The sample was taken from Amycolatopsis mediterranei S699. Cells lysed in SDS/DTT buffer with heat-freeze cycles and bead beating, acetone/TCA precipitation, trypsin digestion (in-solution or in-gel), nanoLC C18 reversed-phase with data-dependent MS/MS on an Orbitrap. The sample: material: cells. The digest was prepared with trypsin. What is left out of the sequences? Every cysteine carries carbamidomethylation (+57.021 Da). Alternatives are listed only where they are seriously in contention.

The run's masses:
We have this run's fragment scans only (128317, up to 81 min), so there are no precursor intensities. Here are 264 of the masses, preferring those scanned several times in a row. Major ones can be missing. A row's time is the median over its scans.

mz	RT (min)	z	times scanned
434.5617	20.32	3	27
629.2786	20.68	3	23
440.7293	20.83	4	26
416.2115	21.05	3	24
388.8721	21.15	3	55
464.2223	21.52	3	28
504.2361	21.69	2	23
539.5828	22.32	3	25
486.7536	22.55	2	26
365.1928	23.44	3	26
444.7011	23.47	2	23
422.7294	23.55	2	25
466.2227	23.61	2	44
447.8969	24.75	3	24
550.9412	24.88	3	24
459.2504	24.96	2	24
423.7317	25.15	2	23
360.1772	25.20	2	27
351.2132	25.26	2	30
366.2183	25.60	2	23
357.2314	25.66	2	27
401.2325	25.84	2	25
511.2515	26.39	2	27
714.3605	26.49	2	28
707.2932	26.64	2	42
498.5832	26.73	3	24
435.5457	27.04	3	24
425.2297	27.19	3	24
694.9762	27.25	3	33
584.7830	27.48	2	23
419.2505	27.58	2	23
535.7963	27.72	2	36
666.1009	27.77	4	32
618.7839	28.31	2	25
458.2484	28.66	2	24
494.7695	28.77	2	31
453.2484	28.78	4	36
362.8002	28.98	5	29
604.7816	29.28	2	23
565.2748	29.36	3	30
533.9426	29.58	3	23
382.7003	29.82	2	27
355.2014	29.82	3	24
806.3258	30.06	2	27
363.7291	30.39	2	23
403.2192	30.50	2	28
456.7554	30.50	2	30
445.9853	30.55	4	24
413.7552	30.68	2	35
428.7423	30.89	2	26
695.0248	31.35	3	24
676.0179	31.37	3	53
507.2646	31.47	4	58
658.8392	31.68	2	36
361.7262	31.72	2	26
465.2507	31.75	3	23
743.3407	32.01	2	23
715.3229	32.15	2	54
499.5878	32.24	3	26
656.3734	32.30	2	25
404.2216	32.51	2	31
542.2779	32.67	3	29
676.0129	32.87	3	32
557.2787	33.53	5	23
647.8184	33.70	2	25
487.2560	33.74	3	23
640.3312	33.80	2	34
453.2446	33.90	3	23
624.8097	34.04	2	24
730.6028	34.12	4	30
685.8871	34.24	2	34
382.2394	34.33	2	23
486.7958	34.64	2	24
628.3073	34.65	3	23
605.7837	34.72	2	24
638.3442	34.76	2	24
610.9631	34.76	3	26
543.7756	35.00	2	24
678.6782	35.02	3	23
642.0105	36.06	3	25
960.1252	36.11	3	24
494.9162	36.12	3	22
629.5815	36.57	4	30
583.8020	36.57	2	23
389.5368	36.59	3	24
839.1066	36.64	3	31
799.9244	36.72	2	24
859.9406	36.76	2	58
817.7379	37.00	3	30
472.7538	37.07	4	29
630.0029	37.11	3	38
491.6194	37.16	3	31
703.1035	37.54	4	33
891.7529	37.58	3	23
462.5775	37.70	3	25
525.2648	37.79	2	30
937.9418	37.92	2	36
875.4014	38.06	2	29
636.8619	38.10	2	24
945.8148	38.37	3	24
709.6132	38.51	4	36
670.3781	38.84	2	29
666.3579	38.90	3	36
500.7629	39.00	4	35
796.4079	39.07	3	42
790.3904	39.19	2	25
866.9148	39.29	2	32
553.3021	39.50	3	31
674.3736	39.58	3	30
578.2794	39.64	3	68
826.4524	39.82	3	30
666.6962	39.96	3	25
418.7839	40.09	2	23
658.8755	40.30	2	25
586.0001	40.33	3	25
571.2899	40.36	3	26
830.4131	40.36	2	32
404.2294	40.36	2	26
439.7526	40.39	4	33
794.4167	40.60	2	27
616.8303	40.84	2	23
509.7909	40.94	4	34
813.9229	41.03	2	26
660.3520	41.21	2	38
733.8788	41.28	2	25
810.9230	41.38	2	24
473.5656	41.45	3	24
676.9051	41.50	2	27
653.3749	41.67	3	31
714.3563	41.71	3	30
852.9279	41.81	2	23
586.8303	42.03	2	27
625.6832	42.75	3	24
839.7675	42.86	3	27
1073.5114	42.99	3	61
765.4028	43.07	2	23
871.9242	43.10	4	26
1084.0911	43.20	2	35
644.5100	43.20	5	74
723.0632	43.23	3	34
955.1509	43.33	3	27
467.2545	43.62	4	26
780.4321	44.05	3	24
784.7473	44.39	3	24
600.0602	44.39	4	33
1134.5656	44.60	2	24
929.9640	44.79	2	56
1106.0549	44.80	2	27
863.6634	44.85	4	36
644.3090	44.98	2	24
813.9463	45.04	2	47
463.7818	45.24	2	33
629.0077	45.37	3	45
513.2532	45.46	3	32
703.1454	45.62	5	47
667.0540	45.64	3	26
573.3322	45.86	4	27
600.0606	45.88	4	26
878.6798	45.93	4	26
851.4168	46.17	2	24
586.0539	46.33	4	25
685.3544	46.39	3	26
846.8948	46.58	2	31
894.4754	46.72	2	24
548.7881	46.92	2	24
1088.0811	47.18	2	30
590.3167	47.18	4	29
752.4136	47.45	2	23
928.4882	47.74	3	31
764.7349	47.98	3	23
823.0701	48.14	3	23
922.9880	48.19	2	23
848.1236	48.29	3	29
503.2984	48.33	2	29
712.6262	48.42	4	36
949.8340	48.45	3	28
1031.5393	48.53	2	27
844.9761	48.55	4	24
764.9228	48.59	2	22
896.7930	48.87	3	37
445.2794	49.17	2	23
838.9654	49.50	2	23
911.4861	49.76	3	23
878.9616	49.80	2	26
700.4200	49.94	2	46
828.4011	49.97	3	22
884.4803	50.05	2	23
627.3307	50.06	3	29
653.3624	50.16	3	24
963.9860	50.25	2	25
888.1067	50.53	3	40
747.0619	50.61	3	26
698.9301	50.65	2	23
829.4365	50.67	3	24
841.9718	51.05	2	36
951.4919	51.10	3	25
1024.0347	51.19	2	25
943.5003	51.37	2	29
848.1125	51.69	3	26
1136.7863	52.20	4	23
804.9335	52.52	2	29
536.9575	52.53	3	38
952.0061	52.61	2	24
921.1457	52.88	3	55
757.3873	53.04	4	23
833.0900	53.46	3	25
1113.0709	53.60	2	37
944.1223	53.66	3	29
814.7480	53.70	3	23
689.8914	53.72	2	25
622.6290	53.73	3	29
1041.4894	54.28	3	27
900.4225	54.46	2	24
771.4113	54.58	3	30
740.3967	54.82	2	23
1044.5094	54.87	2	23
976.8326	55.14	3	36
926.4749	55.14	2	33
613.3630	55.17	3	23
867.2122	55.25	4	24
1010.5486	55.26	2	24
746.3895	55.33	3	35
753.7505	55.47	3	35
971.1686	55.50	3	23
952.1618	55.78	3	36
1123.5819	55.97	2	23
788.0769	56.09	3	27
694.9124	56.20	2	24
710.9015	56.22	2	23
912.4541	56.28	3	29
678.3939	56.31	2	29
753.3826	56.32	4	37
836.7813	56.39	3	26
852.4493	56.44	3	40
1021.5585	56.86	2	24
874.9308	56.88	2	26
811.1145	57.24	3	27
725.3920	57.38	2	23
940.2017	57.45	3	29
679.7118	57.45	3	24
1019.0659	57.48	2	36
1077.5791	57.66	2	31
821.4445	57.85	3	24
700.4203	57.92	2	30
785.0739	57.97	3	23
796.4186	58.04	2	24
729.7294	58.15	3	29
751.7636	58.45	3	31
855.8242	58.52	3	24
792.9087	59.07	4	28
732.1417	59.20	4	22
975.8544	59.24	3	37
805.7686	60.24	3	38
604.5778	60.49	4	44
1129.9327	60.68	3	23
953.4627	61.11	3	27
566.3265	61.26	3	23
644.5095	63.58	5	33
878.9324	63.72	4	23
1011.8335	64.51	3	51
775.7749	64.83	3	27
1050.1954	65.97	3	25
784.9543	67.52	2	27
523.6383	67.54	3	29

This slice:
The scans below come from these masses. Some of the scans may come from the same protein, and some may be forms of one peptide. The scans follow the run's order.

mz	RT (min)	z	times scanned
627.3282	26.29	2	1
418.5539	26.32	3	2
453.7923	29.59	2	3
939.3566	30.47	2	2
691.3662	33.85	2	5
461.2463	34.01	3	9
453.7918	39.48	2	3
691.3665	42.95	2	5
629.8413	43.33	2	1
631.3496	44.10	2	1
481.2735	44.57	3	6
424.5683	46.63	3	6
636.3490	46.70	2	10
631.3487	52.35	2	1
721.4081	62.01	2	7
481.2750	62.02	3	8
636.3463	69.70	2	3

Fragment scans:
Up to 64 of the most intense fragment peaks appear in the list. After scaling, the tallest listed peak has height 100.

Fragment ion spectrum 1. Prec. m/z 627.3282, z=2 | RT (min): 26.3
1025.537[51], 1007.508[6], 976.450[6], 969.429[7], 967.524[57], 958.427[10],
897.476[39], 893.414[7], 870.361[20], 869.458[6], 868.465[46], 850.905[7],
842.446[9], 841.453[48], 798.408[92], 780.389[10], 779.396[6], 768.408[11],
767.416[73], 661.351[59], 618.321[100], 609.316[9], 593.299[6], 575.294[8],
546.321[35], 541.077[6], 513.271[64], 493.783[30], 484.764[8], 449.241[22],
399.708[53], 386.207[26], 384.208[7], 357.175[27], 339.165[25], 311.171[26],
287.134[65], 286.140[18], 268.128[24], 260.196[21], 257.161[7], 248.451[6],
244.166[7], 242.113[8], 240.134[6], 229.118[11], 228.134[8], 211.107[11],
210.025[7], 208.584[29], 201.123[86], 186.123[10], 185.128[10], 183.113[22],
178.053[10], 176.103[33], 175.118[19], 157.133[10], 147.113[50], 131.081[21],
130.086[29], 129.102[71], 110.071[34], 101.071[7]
Interpreted peaks: 110.07 [immonium H], 129.10 [y(1)-H2O], 130.09 [y(1)-NH3], 147.11 [y(1)], 201.12 [a(2)], 211.11 [b(2)-H2O], 228.13 [int. VGA], 229.12 [b(2)], 260.20 [y(2)], 268.13 [b(3)-H2O], 286.14 [b(3)], 287.13 [int. AGGT], 339.17 [b(4)-H2O], 357.18 [b(4)], 399.71 [y(8)++], 449.24 [y(9)++], 484.76 [y(10)++], 513.27 [y(11)++], 546.32 [y(6)], 575.29 [b(6)-H2O], 593.30 [b(6)], 618.32 [parent-H2O++], 661.35 [y(7)], 798.41 [y(8)], 893.41 [b(10)], 897.48 [y(9)], 976.45 [b(11)-H2O], 1025.54 [y(11)]
Top hit: EVGAVHDAGGTLK
How sure: 99%
From: Beta-lactamase class B (RAM_26765, A0A9R0UAN3)

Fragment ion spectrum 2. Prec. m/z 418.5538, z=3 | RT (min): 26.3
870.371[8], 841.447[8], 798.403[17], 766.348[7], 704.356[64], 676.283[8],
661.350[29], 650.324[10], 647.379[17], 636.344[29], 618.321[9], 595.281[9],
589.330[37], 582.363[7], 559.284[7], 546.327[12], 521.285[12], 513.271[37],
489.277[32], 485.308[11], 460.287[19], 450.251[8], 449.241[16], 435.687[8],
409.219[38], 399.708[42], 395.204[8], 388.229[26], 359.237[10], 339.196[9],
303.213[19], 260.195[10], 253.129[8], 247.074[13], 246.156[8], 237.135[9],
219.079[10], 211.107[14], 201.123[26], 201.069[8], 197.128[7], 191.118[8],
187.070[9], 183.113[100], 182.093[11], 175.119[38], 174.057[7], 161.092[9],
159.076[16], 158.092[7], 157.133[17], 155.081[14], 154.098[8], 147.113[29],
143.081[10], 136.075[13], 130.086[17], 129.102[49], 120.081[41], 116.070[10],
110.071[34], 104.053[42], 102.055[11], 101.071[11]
Same neutral mass as scan 1, at another charge and at about the same time. Recurring here: scan 1's y(1), y(2), y(6), y(7), y(8), y(8)++, y(9)++ and y(11)++.
Interpreted peaks: 102.06 [a(1)], 110.07 [immonium H], 129.10 [y(1)-H2O], 130.09 [y(1)-NH3], 147.11 [y(1)], 201.12 [a(2)], 211.11 [b(2)-H2O], 260.20 [y(2)], 399.71 [y(8)++], 449.24 [y(9)++], 513.27 [y(11)++], 546.33 [y(6)], 661.35 [y(7)], 798.40 [y(8)]
Top hit: EVGAVHDAGGTLK
How sure: 99%
From: Beta-lactamase class B (RAM_26765, A0A9R0UAN3)

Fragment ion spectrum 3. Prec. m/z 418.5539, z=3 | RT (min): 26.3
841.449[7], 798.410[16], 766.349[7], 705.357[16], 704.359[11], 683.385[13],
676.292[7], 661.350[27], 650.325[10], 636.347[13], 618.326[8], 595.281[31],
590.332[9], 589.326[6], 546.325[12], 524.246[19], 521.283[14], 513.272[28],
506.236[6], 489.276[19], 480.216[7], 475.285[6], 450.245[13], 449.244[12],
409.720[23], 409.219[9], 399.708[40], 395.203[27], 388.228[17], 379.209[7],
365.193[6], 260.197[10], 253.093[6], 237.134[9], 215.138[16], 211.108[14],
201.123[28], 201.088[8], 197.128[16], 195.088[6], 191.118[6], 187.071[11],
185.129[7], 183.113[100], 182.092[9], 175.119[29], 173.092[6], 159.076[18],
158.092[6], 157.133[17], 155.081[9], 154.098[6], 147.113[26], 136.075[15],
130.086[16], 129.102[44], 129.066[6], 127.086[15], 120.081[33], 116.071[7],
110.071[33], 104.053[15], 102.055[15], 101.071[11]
The same precursor as scan 2 and at about the same time. Shared peaks include scan 2's y(1), y(2), y(6), y(7), y(8), y(8)++, y(9)++ and y(11)++.
Interpreted peaks: 102.06 [a(1)], 110.07 [immonium H], 129.10 [y(1)-H2O], 130.09 [y(1)-NH3], 147.11 [y(1)], 201.12 [a(2)], 211.11 [b(2)-H2O], 260.20 [y(2)], 365.19 [int. GAVH], 399.71 [y(8)++], 449.24 [y(9)++], 475.29 [y(5)], 513.27 [y(11)++], 546.33 [y(6)], 661.35 [y(7)], 798.41 [y(8)]
Top hit: EVGAVHDAGGTLK
How sure: 99%
From: Beta-lactamase class B (RAM_26765, A0A9R0UAN3)

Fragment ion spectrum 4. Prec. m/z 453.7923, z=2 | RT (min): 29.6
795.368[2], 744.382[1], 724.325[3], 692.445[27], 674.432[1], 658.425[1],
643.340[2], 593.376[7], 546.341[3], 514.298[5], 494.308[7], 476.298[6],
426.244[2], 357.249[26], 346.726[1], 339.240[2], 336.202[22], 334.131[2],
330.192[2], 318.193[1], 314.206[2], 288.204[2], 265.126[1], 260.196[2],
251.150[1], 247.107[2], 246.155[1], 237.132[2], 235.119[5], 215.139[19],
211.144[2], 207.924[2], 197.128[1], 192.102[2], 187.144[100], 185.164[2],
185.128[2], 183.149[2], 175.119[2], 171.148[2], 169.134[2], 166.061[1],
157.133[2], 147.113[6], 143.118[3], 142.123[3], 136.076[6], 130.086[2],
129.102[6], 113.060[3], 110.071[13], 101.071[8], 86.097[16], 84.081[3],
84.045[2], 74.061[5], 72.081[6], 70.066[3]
Interpreted peaks: 70.07 [immonium P], 72.08 [immonium V], 74.06 [a(1)], 84.08 [immonium K-NH3], 86.10 [immonium L/I], 110.07 [immonium H], 129.10 [y(1)-H2O], 130.09 [y(1)-NH3], 147.11 [y(1)], 183.15 [int. PL-CO], 187.14 [a(2)], 197.13 [b(2)-H2O], 211.14 [int. PL], 215.14 [b(2)], 235.12 [int. HP], 237.13 [int. VH], 260.20 [y(2)], 314.21 [b(3)], 336.20 [int. VVH], 339.24 [y(3)-H2O], 346.73 [y(6)++], 357.25 [y(3)], 476.30 [y(4)-H2O], 494.31 [y(4)], 593.38 [y(5)], 692.45 [y(6)]
Top hit: TIVVHPLK
How sure: 99%
From: Large ribosomal subunit protein bL25 (rplY, A0A9R0P659)

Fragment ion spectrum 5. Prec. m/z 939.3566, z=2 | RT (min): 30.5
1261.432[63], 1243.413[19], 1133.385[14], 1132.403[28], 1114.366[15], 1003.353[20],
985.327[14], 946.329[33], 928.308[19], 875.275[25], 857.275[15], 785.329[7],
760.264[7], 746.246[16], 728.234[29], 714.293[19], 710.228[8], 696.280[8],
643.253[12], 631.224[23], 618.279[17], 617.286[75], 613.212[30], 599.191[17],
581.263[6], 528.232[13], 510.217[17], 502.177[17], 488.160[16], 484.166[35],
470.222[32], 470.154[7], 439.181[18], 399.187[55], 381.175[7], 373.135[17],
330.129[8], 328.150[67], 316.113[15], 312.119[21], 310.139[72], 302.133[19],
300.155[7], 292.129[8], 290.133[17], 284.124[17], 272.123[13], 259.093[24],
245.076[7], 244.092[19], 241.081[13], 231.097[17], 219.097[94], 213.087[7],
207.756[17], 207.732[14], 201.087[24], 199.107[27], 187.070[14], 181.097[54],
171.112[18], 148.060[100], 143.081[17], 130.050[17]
Interpreted peaks: 130.05 [y(1)-H2O], 143.08 [int. AA], 148.06 [y(1)], 171.11 [int. PT-CO], 181.10 [int. PT-H2O], 187.07 [int. GE], 199.11 [int. PT], 201.09 [y(2)-H2O], 219.10 [y(2)], 231.10 [a(2)], 241.08 [b(2)-H2O], 244.09 [int. AGD], 245.08 [int. DE], 259.09 [b(2)], 272.12 [y(3)-H2O], 290.13 [y(3)], 302.13 [a(3)], 310.14 [int. EPT-H2O], 312.12 [b(3)-H2O], 316.11 [int. DEA], 328.15 [int. EPT], 330.13 [b(3)], 373.14 [int. EAGD], 399.19 [int. PTEA], 470.22 [int. PTEAA], 484.17 [b(5)-H2O], 502.18 [b(5)], 613.21 [b(6)-H2O], 617.29 [y(6)], 631.22 [b(6)], 728.23 [b(7)-H2O], 746.25 [b(7)], 857.28 [b(8)-H2O], 875.28 [b(8)], 928.31 [b(9)-H2O], 946.33 [b(9)], 985.33 [b(10)-H2O], 1003.35 [b(10)], 1114.37 [b(11)-H2O], 1132.40 [b(11)], 1243.41 [b(12)-H2O], 1261.43 [b(12)]
Top hit: EEAGDEDEAGEEPTEAAE
How sure: 99%
From: Large ribosomal subunit protein bL25 (rplY, A0A9R0P659)

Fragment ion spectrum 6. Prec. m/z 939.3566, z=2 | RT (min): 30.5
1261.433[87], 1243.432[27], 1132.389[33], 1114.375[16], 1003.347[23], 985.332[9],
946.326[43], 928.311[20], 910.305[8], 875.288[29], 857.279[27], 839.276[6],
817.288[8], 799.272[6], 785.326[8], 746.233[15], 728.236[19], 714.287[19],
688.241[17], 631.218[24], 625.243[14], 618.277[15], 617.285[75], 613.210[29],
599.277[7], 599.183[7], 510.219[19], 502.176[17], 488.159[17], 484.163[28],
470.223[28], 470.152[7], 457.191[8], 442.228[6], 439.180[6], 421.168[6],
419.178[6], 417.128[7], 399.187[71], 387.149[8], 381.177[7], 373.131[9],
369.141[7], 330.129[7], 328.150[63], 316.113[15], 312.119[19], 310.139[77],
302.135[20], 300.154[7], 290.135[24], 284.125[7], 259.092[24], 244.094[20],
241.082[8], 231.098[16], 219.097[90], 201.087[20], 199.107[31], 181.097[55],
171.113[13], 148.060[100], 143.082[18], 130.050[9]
The same precursor as scan 5 and at about the same time. Shared peaks include scan 5's b(8), b(9), b(10), b(11), b(12), y(1), y(2) and y(3).
Interpreted peaks: 130.05 [y(1)-H2O], 143.08 [int. AA], 148.06 [y(1)], 171.11 [int. PT-CO], 181.10 [int. PT-H2O], 199.11 [int. PT], 201.09 [y(2)-H2O], 219.10 [y(2)], 231.10 [a(2)], 241.08 [b(2)-H2O], 244.09 [int. AGD], 259.09 [b(2)], 290.14 [y(3)], 302.14 [a(3)], 310.14 [int. EPT-H2O], 312.12 [b(3)-H2O], 316.11 [int. DEA], 328.15 [int. EPT], 330.13 [b(3)], 369.14 [b(4)-H2O], 387.15 [b(4)], 399.19 [int. PTEA], 417.13 [int. GDED], 419.18 [y(4)], 457.19 [int. EEPT], 470.22 [int. PTEAA], 484.16 [b(5)-H2O], 502.18 [b(5)], 613.21 [b(6)-H2O], 631.22 [b(6)], 728.24 [b(7)-H2O], 857.28 [b(8)-H2O], 875.29 [b(8)], 928.31 [b(9)-H2O], 946.33 [b(9)], 985.33 [b(10)-H2O], 1003.35 [b(10)], 1114.38 [b(11)-H2O], 1132.39 [b(11)], 1243.43 [b(12)-H2O], 1261.43 [b(12)]
Top hit: EEAGDEDEAGEEPTEAAE
How sure: 99%
From: Large ribosomal subunit protein bL25 (rplY, A0A9R0P659)

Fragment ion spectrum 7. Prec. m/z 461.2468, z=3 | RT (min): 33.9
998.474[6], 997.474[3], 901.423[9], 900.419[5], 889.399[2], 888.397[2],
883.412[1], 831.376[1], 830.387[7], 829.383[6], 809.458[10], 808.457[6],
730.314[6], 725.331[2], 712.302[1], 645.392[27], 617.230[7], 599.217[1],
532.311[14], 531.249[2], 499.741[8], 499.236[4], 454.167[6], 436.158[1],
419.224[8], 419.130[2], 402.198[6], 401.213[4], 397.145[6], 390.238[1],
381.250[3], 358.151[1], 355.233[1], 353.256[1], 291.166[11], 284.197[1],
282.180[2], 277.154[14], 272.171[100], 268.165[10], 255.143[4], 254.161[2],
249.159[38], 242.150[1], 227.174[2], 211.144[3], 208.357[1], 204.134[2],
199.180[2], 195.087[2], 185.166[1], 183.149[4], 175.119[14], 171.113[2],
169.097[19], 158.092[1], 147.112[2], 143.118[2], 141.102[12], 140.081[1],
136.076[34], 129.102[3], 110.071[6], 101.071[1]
Interpreted peaks: 110.07 [immonium H], 136.08 [immonium Y], 158.09 [y(1)-NH3], 175.12 [y(1)], 183.15 [a(2)], 211.14 [b(2)], 254.16 [y(2)-H2O], 255.14 [y(2)-NH3], 268.17 [int. PAV], 272.17 [y(2)], 282.18 [b(3)], 284.20 [int. AVL], 353.26 [a(4)], 358.15 [int. YGH], 381.25 [b(4)], 397.15 [int. HGSD], 531.25 [y(5)], 725.33 [y(7)], 888.40 [y(8)]
Top hit: IPAVLYGHGSDPR
How sure: 99%
From: Large ribosomal subunit protein bL25 (rplY, A0A9R0P659)

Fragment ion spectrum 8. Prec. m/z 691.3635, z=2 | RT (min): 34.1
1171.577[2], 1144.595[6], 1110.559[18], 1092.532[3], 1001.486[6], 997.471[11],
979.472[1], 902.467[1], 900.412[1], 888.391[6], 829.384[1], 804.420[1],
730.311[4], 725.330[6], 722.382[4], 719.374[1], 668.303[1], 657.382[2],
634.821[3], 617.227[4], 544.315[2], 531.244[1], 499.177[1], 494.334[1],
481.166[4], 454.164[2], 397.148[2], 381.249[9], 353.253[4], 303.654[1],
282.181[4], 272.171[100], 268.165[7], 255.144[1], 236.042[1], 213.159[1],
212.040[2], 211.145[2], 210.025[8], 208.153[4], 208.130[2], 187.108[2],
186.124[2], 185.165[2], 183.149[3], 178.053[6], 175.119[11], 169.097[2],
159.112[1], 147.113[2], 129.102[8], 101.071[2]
The same neutral mass as scan 7, at another charge and at about the same time. The peaks in common include scan 7's b(2), b(3), b(4), y(1), y(2), y(5), y(7) and y(8).
Interpreted peaks: 169.10 [int. PA], 175.12 [y(1)], 183.15 [a(2)], 185.17 [int. VL-CO], 211.15 [b(2)], 213.16 [int. VL], 255.14 [y(2)-NH3], 268.17 [int. PAV], 272.17 [y(2)], 282.18 [b(3)], 353.25 [a(4)], 381.25 [b(4)], 397.15 [int. HGSD], 494.33 [b(5)], 531.24 [y(5)], 544.32 [int. PAVLY], 634.82 [y(12)++], 668.30 [y(6)], 725.33 [y(7)], 888.39 [y(8)], 1001.49 [y(9)], 1092.53 [b(11)-H2O], 1110.56 [b(11)], 1171.58 [y(11)]
Top hit: IPAVLYGHGSDPR
How sure: 99%
From: Large ribosomal subunit protein bL25 (rplY, A0A9R0P659)

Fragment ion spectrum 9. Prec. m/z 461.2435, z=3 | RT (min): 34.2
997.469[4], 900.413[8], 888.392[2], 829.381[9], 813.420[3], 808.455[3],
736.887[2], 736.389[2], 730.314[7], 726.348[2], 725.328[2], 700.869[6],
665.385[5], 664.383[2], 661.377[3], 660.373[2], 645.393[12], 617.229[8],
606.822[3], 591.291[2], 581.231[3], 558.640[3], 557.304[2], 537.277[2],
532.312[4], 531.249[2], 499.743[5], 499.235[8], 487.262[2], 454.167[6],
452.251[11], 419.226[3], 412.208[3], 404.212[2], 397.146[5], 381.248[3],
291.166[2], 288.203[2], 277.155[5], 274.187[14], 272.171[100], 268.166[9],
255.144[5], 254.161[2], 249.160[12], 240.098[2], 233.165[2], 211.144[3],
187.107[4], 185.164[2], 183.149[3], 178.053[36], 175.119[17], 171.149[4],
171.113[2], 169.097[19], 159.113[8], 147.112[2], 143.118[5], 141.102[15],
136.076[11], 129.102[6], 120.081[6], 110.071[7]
Same neutral mass as scan 8, at another charge and at about the same time. Shared peaks include scan 8's b(2), b(4), y(1), y(2), y(5), y(7) and y(8).
Interpreted peaks: 110.07 [immonium H], 136.08 [immonium Y], 175.12 [y(1)], 183.15 [a(2)], 211.14 [b(2)], 254.16 [y(2)-H2O], 255.14 [y(2)-NH3], 268.17 [int. PAV], 272.17 [y(2)], 381.25 [b(4)], 397.15 [int. HGSD], 531.25 [y(5)], 725.33 [y(7)], 888.39 [y(8)]
Top hit: IPAVLYGHGSDPR
How sure: 90%
From: Large ribosomal subunit protein bL25 (rplY, A0A9R0P659)

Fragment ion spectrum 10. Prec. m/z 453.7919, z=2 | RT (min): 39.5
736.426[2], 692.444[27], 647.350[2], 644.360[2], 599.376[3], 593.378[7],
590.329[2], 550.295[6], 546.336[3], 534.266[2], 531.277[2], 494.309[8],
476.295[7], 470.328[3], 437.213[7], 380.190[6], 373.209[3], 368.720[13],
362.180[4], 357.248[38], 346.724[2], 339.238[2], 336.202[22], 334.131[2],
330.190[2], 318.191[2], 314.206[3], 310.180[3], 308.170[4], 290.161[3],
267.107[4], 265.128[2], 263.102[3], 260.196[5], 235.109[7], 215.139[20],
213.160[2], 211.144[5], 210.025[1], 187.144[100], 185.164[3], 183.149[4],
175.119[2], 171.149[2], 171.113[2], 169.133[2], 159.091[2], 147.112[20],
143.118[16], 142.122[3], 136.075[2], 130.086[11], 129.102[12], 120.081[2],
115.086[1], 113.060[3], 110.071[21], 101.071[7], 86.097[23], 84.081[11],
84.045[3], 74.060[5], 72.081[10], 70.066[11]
Same precursor as scan 4, but 10 min later. The peaks in common include that scan's b(3), y(1), y(2), y(3), y(4), y(5), y(6) and y(6)++.
Interpreted peaks: 70.07 [immonium P], 72.08 [immonium V], 74.06 [a(1)], 84.08 [immonium K-NH3], 86.10 [immonium L/I], 110.07 [immonium H], 129.10 [y(1)-H2O], 130.09 [y(1)-NH3], 147.11 [y(1)], 183.15 [int. PL-CO], 185.16 [int. IV-CO], 187.14 [a(2)], 211.14 [int. PL], 213.16 [int. IV], 215.14 [b(2)], 260.20 [y(2)], 314.21 [b(3)], 336.20 [int. VVH], 339.24 [y(3)-H2O], 346.72 [y(6)++], 357.25 [y(3)], 476.30 [y(4)-H2O], 494.31 [y(4)], 593.38 [y(5)], 692.44 [y(6)]
Top hit: TIVVHPLK
How sure: 99%
From: Large ribosomal subunit protein bL25 (rplY, A0A9R0P659)
Looks chimeric with: GIHEIPLK, charge 2, m/z 453.77; its peaks: 171.11 [b(2)], 308.17 [b(3)], 437.21 [b(4)], 550.30 [b(5)], 599.38 [y(5)], 647.35 [b(6)]

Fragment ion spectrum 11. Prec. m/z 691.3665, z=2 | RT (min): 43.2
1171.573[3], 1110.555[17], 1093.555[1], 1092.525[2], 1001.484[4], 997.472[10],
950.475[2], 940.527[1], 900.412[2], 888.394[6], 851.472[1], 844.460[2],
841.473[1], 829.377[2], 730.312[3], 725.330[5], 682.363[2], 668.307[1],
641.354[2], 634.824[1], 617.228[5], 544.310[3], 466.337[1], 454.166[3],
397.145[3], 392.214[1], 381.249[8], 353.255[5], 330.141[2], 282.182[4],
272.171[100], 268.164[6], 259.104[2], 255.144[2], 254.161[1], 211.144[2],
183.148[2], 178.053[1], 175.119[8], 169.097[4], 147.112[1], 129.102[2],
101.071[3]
Same neutral mass as scan 7, in a different charge state, but 9 min later. Recurring here: scan 7's b(2), b(3), b(4), y(1), y(2), y(7) and y(8).
Interpreted peaks: 169.10 [int. PA], 175.12 [y(1)], 183.15 [a(2)], 211.14 [b(2)], 254.16 [y(2)-H2O], 255.14 [y(2)-NH3], 268.16 [int. PAV], 272.17 [y(2)], 282.18 [b(3)], 353.26 [a(4)], 381.25 [b(4)], 397.15 [int. HGSD], 544.31 [int. PAVLY], 634.82 [y(12)++], 668.31 [y(6)], 682.36 [parent-H2O++], 725.33 [y(7)], 851.47 [b(8)], 888.39 [y(8)], 1001.48 [y(9)], 1110.56 [b(11)], 1171.57 [y(11)]
Top hit: IPAVLYGHGSDPR
How sure: 99%
From: Large ribosomal subunit protein bL25 (rplY, A0A9R0P659)

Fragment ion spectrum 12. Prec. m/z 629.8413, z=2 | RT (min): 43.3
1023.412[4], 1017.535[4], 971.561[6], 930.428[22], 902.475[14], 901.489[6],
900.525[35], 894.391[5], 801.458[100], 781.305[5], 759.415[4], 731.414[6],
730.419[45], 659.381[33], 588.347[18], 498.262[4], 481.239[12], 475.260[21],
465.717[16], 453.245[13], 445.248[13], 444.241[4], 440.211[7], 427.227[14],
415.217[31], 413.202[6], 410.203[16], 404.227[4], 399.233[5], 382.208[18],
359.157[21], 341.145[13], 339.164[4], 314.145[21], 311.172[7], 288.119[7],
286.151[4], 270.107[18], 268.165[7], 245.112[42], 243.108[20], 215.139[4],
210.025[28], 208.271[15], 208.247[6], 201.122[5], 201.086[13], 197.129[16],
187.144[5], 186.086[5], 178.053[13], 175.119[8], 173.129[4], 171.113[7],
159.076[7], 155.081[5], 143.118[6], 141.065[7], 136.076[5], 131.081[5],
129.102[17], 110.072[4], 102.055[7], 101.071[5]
Interpreted peaks: 101.07 [immonium Q], 102.06 [immonium E], 131.08 [a(2)], 141.07 [b(2)-H2O], 143.12 [int. AV-CO], 159.08 [b(2)], 171.11 [int. AV], 175.12 [y(1)], 201.09 [int. EA], 270.11 [b(3)-H2O], 288.12 [b(3)], 341.15 [b(4)-H2O], 359.16 [b(4)], 404.23 [y(3)], 440.21 [b(5)-H2O], 475.26 [y(4)], 588.35 [y(5)], 659.38 [y(6)], 730.42 [y(7)], 801.46 [y(8)], 900.53 [y(9)], 971.56 [y(10)]
Top hit: GTEAVAAAIAQTR
How sure: 99%
From: Beta-lactamase class B (RAM_26765, A0A9R0UAN3)

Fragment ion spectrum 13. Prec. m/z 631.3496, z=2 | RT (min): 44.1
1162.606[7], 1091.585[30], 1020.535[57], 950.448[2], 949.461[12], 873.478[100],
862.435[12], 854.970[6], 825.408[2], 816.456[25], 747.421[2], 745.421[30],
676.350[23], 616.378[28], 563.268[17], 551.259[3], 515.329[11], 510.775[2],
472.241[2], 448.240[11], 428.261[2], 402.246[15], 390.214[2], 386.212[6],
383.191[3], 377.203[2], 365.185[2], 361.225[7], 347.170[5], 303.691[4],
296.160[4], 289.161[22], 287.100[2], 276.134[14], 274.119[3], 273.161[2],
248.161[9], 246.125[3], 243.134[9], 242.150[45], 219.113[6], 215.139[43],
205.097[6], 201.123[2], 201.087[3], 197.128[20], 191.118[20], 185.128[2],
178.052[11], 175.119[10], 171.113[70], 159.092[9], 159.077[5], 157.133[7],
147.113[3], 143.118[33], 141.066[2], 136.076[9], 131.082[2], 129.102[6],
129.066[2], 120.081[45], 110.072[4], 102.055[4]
Interpreted peaks: 102.06 [immonium E], 120.08 [immonium F], 129.07 [int. GA], 143.12 [a(2)], 171.11 [b(2)], 175.12 [y(1)], 191.12 [int. AF-CO], 197.13 [int. TL-H2O], 201.09 [int. AE], 205.10 [int. FG], 215.14 [int. TL], 219.11 [int. AF], 242.15 [b(3)], 276.13 [int. AFG], 289.16 [y(3)], 347.17 [int. AAFG], 402.25 [y(4)], 510.78 [y(10)++], 515.33 [y(5)], 616.38 [y(6)], 745.42 [y(7)], 816.46 [y(8)], 873.48 [y(9)], 1091.59 [y(11)]
Top hit: VAAFGAETLIGGR
How sure: 99%
From: Beta-lactamase class B (RAM_26765, A0A9R0UAN3)
Looks chimeric with: EIASWLDAETK, charge 2, m/z 631.82; its peaks: 147.11 [y(1)], 243.13 [b(2)], 248.16 [y(2)], 377.20 [y(3)], 448.24 [y(4)], 563.27 [y(5)], 676.35 [y(6)], 862.44 [y(7)], 949.46 [y(8)]

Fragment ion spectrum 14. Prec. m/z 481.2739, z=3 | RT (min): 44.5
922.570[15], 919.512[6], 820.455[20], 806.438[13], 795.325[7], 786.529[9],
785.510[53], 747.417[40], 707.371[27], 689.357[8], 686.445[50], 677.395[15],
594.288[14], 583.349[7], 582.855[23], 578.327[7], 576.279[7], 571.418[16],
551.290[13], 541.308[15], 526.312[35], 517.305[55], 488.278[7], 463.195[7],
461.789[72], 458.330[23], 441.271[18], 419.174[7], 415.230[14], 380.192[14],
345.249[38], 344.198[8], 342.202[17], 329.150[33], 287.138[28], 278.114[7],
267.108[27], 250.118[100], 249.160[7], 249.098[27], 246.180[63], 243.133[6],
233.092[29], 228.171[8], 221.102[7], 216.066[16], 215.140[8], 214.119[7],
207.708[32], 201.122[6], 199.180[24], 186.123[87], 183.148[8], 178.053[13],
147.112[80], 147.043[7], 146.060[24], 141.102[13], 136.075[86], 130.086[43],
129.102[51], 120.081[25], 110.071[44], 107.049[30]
Interpreted peaks: 110.07 [immonium H], 129.10 [y(1)-H2O], 130.09 [y(1)-NH3], 136.08 [immonium Y], 147.11 [y(1)], 215.14 [int. IE-CO], 228.17 [y(2)-H2O], 243.13 [int. IE], 246.18 [y(2)], 249.10 [int. EH-H2O], 250.12 [a(2)], 267.11 [int. EH], 278.11 [b(2)], 329.15 [b(5)++], 342.20 [int. DLL], 345.25 [y(3)], 380.19 [int. IEH], 441.27 [int. VDLL], 458.33 [y(4)], 461.79 [y(8)++], 517.31 [y(9)-H2O++], 526.31 [y(9)++], 571.42 [y(5)], 582.86 [y(10)++], 686.45 [y(6)], 785.51 [y(7)], 922.57 [y(8)]
Top hit: NYIEHVDLLVVK
How sure: 99%
From: Large ribosomal subunit protein bL25 (rplY, A0A9R0P659)

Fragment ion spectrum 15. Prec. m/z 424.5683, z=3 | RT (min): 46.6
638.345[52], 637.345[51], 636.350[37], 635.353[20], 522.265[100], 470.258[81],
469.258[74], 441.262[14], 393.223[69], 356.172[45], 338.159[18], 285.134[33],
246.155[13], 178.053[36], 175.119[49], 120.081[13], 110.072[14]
Interpreted peaks: 110.07 [immonium H], 120.08 [immonium F], 175.12 [y(1)], 246.16 [y(2)], 285.13 [b(2)], 338.16 [b(3)-H2O], 356.17 [b(3)], 393.22 [y(3)], 441.26 [a(4)], 469.26 [b(4)], 522.27 [y(4)], 635.35 [y(5)], 636.35 [parent++], 637.35 [b(6)]
Top hit: HFALPAIEFAR
How sure: 99%
From: Large ribosomal subunit protein bL25 (rplY, A0A9R0P659)

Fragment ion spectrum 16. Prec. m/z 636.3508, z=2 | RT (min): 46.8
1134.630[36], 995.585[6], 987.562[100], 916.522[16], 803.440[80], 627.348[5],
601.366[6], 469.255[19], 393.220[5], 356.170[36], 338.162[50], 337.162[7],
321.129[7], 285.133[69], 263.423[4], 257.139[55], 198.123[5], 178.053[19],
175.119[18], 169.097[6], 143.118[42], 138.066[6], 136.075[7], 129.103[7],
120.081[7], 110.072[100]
The same neutral mass as scan 15, in a different charge state and at about the same time. The peaks in common include that scan's b(2), b(3), b(4), y(1) and y(3).
Interpreted peaks: 110.07 [immonium H], 120.08 [immonium F], 169.10 [int. PA], 175.12 [y(1)], 257.14 [a(2)], 285.13 [b(2)], 338.16 [b(3)-H2O], 356.17 [b(3)], 393.22 [y(3)], 469.26 [b(4)], 627.35 [parent-H2O++], 803.44 [y(7)], 916.52 [y(8)], 987.56 [y(9)], 1134.63 [y(10)]
Top hit: HFALPAIEFAR
How sure: 99%
From: Large ribosomal subunit protein bL25 (rplY, A0A9R0P659)

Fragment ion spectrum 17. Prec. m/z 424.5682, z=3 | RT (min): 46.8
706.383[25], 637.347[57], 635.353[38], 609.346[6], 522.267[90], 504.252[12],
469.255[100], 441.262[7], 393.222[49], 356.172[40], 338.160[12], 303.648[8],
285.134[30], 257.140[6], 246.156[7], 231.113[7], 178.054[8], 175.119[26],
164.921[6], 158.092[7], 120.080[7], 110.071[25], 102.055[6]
Same precursor as scan 15 and at about the same time. The peaks in common include that scan's b(3), b(4), b(6), y(1), y(2), y(3), y(4) and y(5).
Interpreted peaks: 102.06 [immonium E], 110.07 [immonium H], 120.08 [immonium F], 158.09 [y(1)-NH3], 175.12 [y(1)], 246.16 [y(2)], 257.14 [a(2)], 285.13 [b(2)], 338.16 [b(3)-H2O], 356.17 [b(3)], 393.22 [y(3)], 441.26 [a(4)], 469.26 [b(4)], 504.25 [y(4)-H2O], 522.27 [y(4)], 609.35 [a(6)], 635.35 [y(5)], 637.35 [b(6)], 706.38 [y(6)]
Top hit: HFALPAIEFAR
How sure: 99%
From: Large ribosomal subunit protein bL25 (rplY, A0A9R0P659)

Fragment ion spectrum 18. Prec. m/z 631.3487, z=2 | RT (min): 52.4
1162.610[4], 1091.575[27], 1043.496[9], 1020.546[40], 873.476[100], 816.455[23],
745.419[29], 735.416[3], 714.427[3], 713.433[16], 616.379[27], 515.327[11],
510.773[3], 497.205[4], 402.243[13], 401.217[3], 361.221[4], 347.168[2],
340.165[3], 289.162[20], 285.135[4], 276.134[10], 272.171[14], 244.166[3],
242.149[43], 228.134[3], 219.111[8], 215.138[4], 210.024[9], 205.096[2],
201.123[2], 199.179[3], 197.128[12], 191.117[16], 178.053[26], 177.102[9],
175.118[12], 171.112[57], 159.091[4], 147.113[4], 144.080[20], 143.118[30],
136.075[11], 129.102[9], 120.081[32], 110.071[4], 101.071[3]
The same precursor as scan 13, but 8 min later. Recurring here: that scan's y(4), y(5), y(6), y(7), y(8), y(9), y(10)++ and y(11).
Interpreted peaks: 120.08 [immonium F], 143.12 [a(2)], 171.11 [b(2)], 175.12 [y(1)], 177.10 [int. FG-CO], 191.12 [int. AF-CO], 197.13 [int. TL-H2O], 205.10 [int. FG], 215.14 [int. TL], 219.11 [int. AF], 228.13 [int. IGG], 242.15 [b(3)], 276.13 [int. AFG], 289.16 [y(3)], 347.17 [int. AAFG], 402.24 [y(4)], 510.77 [y(10)++], 515.33 [y(5)], 616.38 [y(6)], 745.42 [y(7)], 816.46 [y(8)], 873.48 [y(9)], 1020.55 [y(10)], 1091.58 [y(11)], 1162.61 [y(12)]
Top hit: VAAFGAETLIGGR
How sure: 99%
From: Beta-lactamase class B (RAM_26765, A0A9R0UAN3)

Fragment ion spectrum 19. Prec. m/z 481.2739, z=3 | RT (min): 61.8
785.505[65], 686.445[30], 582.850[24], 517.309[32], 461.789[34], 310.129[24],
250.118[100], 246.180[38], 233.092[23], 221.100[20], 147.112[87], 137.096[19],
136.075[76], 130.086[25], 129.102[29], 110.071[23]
Same precursor as scan 14, but 17 min later. The peaks in common include scan 14's y(1), y(2), y(6), y(7), y(8)++ and y(10)++.
Interpreted peaks: 110.07 [immonium H], 129.10 [y(1)-H2O], 130.09 [y(1)-NH3], 136.08 [immonium Y], 147.11 [y(1)], 246.18 [y(2)], 250.12 [a(2)], 461.79 [y(8)++], 517.31 [y(9)-H2O++], 582.85 [y(10)++], 686.45 [y(6)], 785.51 [y(7)]
Top hit: NYIEHVDLLVVK
How sure: 99%
From: Large ribosomal subunit protein bL25 (rplY, A0A9R0P659)

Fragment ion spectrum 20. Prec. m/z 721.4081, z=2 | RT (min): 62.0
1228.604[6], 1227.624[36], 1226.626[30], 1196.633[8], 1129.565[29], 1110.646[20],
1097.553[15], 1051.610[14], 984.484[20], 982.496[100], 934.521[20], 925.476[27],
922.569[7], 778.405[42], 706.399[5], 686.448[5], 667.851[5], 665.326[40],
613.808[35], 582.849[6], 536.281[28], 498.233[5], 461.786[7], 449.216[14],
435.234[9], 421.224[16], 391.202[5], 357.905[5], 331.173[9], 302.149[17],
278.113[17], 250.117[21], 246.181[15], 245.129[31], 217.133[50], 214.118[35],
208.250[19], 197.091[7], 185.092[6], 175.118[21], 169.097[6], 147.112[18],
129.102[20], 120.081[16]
Same neutral mass as scan 14, in a different charge state, but 17 min later. Recurring here: scan 14's b(2), y(1), y(2), y(6), y(8), y(8)++ and y(10)++.
Interpreted peaks: 129.10 [y(1)-H2O], 147.11 [y(1)], 246.18 [y(2)], 250.12 [a(2)], 278.11 [b(2)], 391.20 [b(3)], 461.79 [y(8)++], 582.85 [y(10)++], 686.45 [y(6)], 922.57 [y(8)], 984.48 [b(8)], 1051.61 [y(9)], 1097.55 [b(9)], 1196.63 [b(10)]
Top hit: NYIEHVDLLVVK
How sure: 99%
From: Large ribosomal subunit protein bL25 (rplY, A0A9R0P659)
Looks chimeric with: VNPFGFIETPYR, charge 2, m/z 720.37; its peaks: 175.12 [y(1)], 214.12 [b(2)], 435.23 [y(3)], 536.28 [y(4)], 665.33 [y(5)], 778.41 [y(6)], 925.48 [y(7)], 982.50 [y(8)], 1129.57 [y(9)]

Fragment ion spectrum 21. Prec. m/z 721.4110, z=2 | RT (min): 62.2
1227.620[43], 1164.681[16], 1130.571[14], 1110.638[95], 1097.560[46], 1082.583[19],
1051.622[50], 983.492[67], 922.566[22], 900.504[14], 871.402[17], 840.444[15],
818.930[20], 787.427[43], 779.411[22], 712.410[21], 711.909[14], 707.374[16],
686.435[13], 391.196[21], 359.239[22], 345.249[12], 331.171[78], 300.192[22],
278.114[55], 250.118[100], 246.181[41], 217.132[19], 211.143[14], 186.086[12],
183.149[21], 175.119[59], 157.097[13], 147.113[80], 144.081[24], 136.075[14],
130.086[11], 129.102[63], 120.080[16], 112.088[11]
The same precursor as scan 20 and at about the same time. Shared peaks include scan 20's b(2), b(3), b(9), y(1), y(2), y(6), y(8) and y(9).
Interpreted peaks: 129.10 [y(1)-H2O], 130.09 [y(1)-NH3], 136.08 [immonium Y], 147.11 [y(1)], 246.18 [y(2)], 250.12 [a(2)], 278.11 [b(2)], 345.25 [y(3)], 391.20 [b(3)], 686.44 [y(6)], 712.41 [parent-H2O++], 871.40 [b(7)], 922.57 [y(8)], 1051.62 [y(9)], 1097.56 [b(9)], 1164.68 [y(10)]
Top hit: NYIEHVDLLVVK
How sure: 90%
From: Large ribosomal subunit protein bL25 (rplY, A0A9R0P659)

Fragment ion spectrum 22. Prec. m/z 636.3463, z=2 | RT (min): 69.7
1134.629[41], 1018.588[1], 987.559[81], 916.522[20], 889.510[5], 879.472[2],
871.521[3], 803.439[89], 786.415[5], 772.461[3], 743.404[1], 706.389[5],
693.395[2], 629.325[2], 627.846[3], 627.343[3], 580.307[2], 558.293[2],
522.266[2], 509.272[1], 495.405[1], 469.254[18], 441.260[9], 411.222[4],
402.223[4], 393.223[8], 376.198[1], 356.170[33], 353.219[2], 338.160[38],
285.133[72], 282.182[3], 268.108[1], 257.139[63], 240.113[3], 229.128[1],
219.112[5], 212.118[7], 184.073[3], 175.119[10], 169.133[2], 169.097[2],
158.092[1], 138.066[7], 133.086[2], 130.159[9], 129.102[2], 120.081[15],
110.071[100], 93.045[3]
Same neutral mass as scan 17, at another charge, but 23 min later. The peaks in common include scan 17's b(2), b(3), b(4), y(1), y(3), y(4) and y(6).
Interpreted peaks: 110.07 [immonium H], 120.08 [immonium F], 158.09 [y(1)-NH3], 169.10 [int. PA], 175.12 [y(1)], 219.11 [int. FA], 229.13 [y(2)-NH3], 257.14 [a(2)], 282.18 [int. ALP], 285.13 [b(2)], 338.16 [b(3)-H2O], 353.22 [int. ALPA], 356.17 [b(3)], 376.20 [y(3)-NH3], 393.22 [y(3)], 402.22 [y(7)++], 411.22 [int. PAIE], 441.26 [a(4)], 469.25 [b(4)], 522.27 [y(4)], 558.29 [int. PAIEF], 627.34 [parent-H2O++], 627.85 [parent-H2O++ isotope], 629.33 [int. PAIEFA], 706.39 [y(6)], 786.42 [y(7)-NH3], 803.44 [y(7)], 879.47 [b(8)], 916.52 [y(8)], 987.56 [y(9)], 1134.63 [y(10)]
Top hit: HFALPAIEFAR
How sure: 99%
From: Large ribosomal subunit protein bL25 (rplY, A0A9R0P659)

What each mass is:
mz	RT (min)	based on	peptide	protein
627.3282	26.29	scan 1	EVGAVHDAGGTLK	Beta-lactamase class B (A0A9R0UAN3)
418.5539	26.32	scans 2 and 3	EVGAVHDAGGTLK	Beta-lactamase class B (A0A9R0UAN3)
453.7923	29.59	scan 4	TIVVHPLK	rplY
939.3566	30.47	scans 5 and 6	EEAGDEDEAGEEPTEAAE	rplY
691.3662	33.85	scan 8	IPAVLYGHGSDPR	rplY
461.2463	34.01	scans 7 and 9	IPAVLYGHGSDPR	rplY
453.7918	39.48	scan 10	TIVVHPLK	rplY
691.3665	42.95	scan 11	IPAVLYGHGSDPR	rplY
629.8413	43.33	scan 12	GTEAVAAAIAQTR	Beta-lactamase class B (A0A9R0UAN3)
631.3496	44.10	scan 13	VAAFGAETLIGGR	Beta-lactamase class B (A0A9R0UAN3)
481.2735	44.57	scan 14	NYIEHVDLLVVK	rplY
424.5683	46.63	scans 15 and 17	HFALPAIEFAR	rplY
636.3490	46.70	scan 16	HFALPAIEFAR	rplY
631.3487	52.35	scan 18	VAAFGAETLIGGR	Beta-lactamase class B (A0A9R0UAN3)
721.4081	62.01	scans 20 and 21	NYIEHVDLLVVK	rplY
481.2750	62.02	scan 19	NYIEHVDLLVVK	rplY
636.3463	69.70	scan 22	HFALPAIEFAR	rplY

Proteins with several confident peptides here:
- Scans 1, 2, 3, 12, 13 and 18: 3 peptides of Beta-lactamase class B (RAM_26765, A0A9R0UAN3). These scans cover residues 211-223, 229-241 and 250-262 of its 320 residues.
- Scans 4, 5, 6, 7, 8, 9, 10, 11, 14, 15, 16, 17, 19, 20, 21 and 22: 5 peptides of Large ribosomal subunit protein bL25 (rplY, A0A9R0P659). These scans cover residues 28-51, 77-96 and 182-199 of its 199 residues.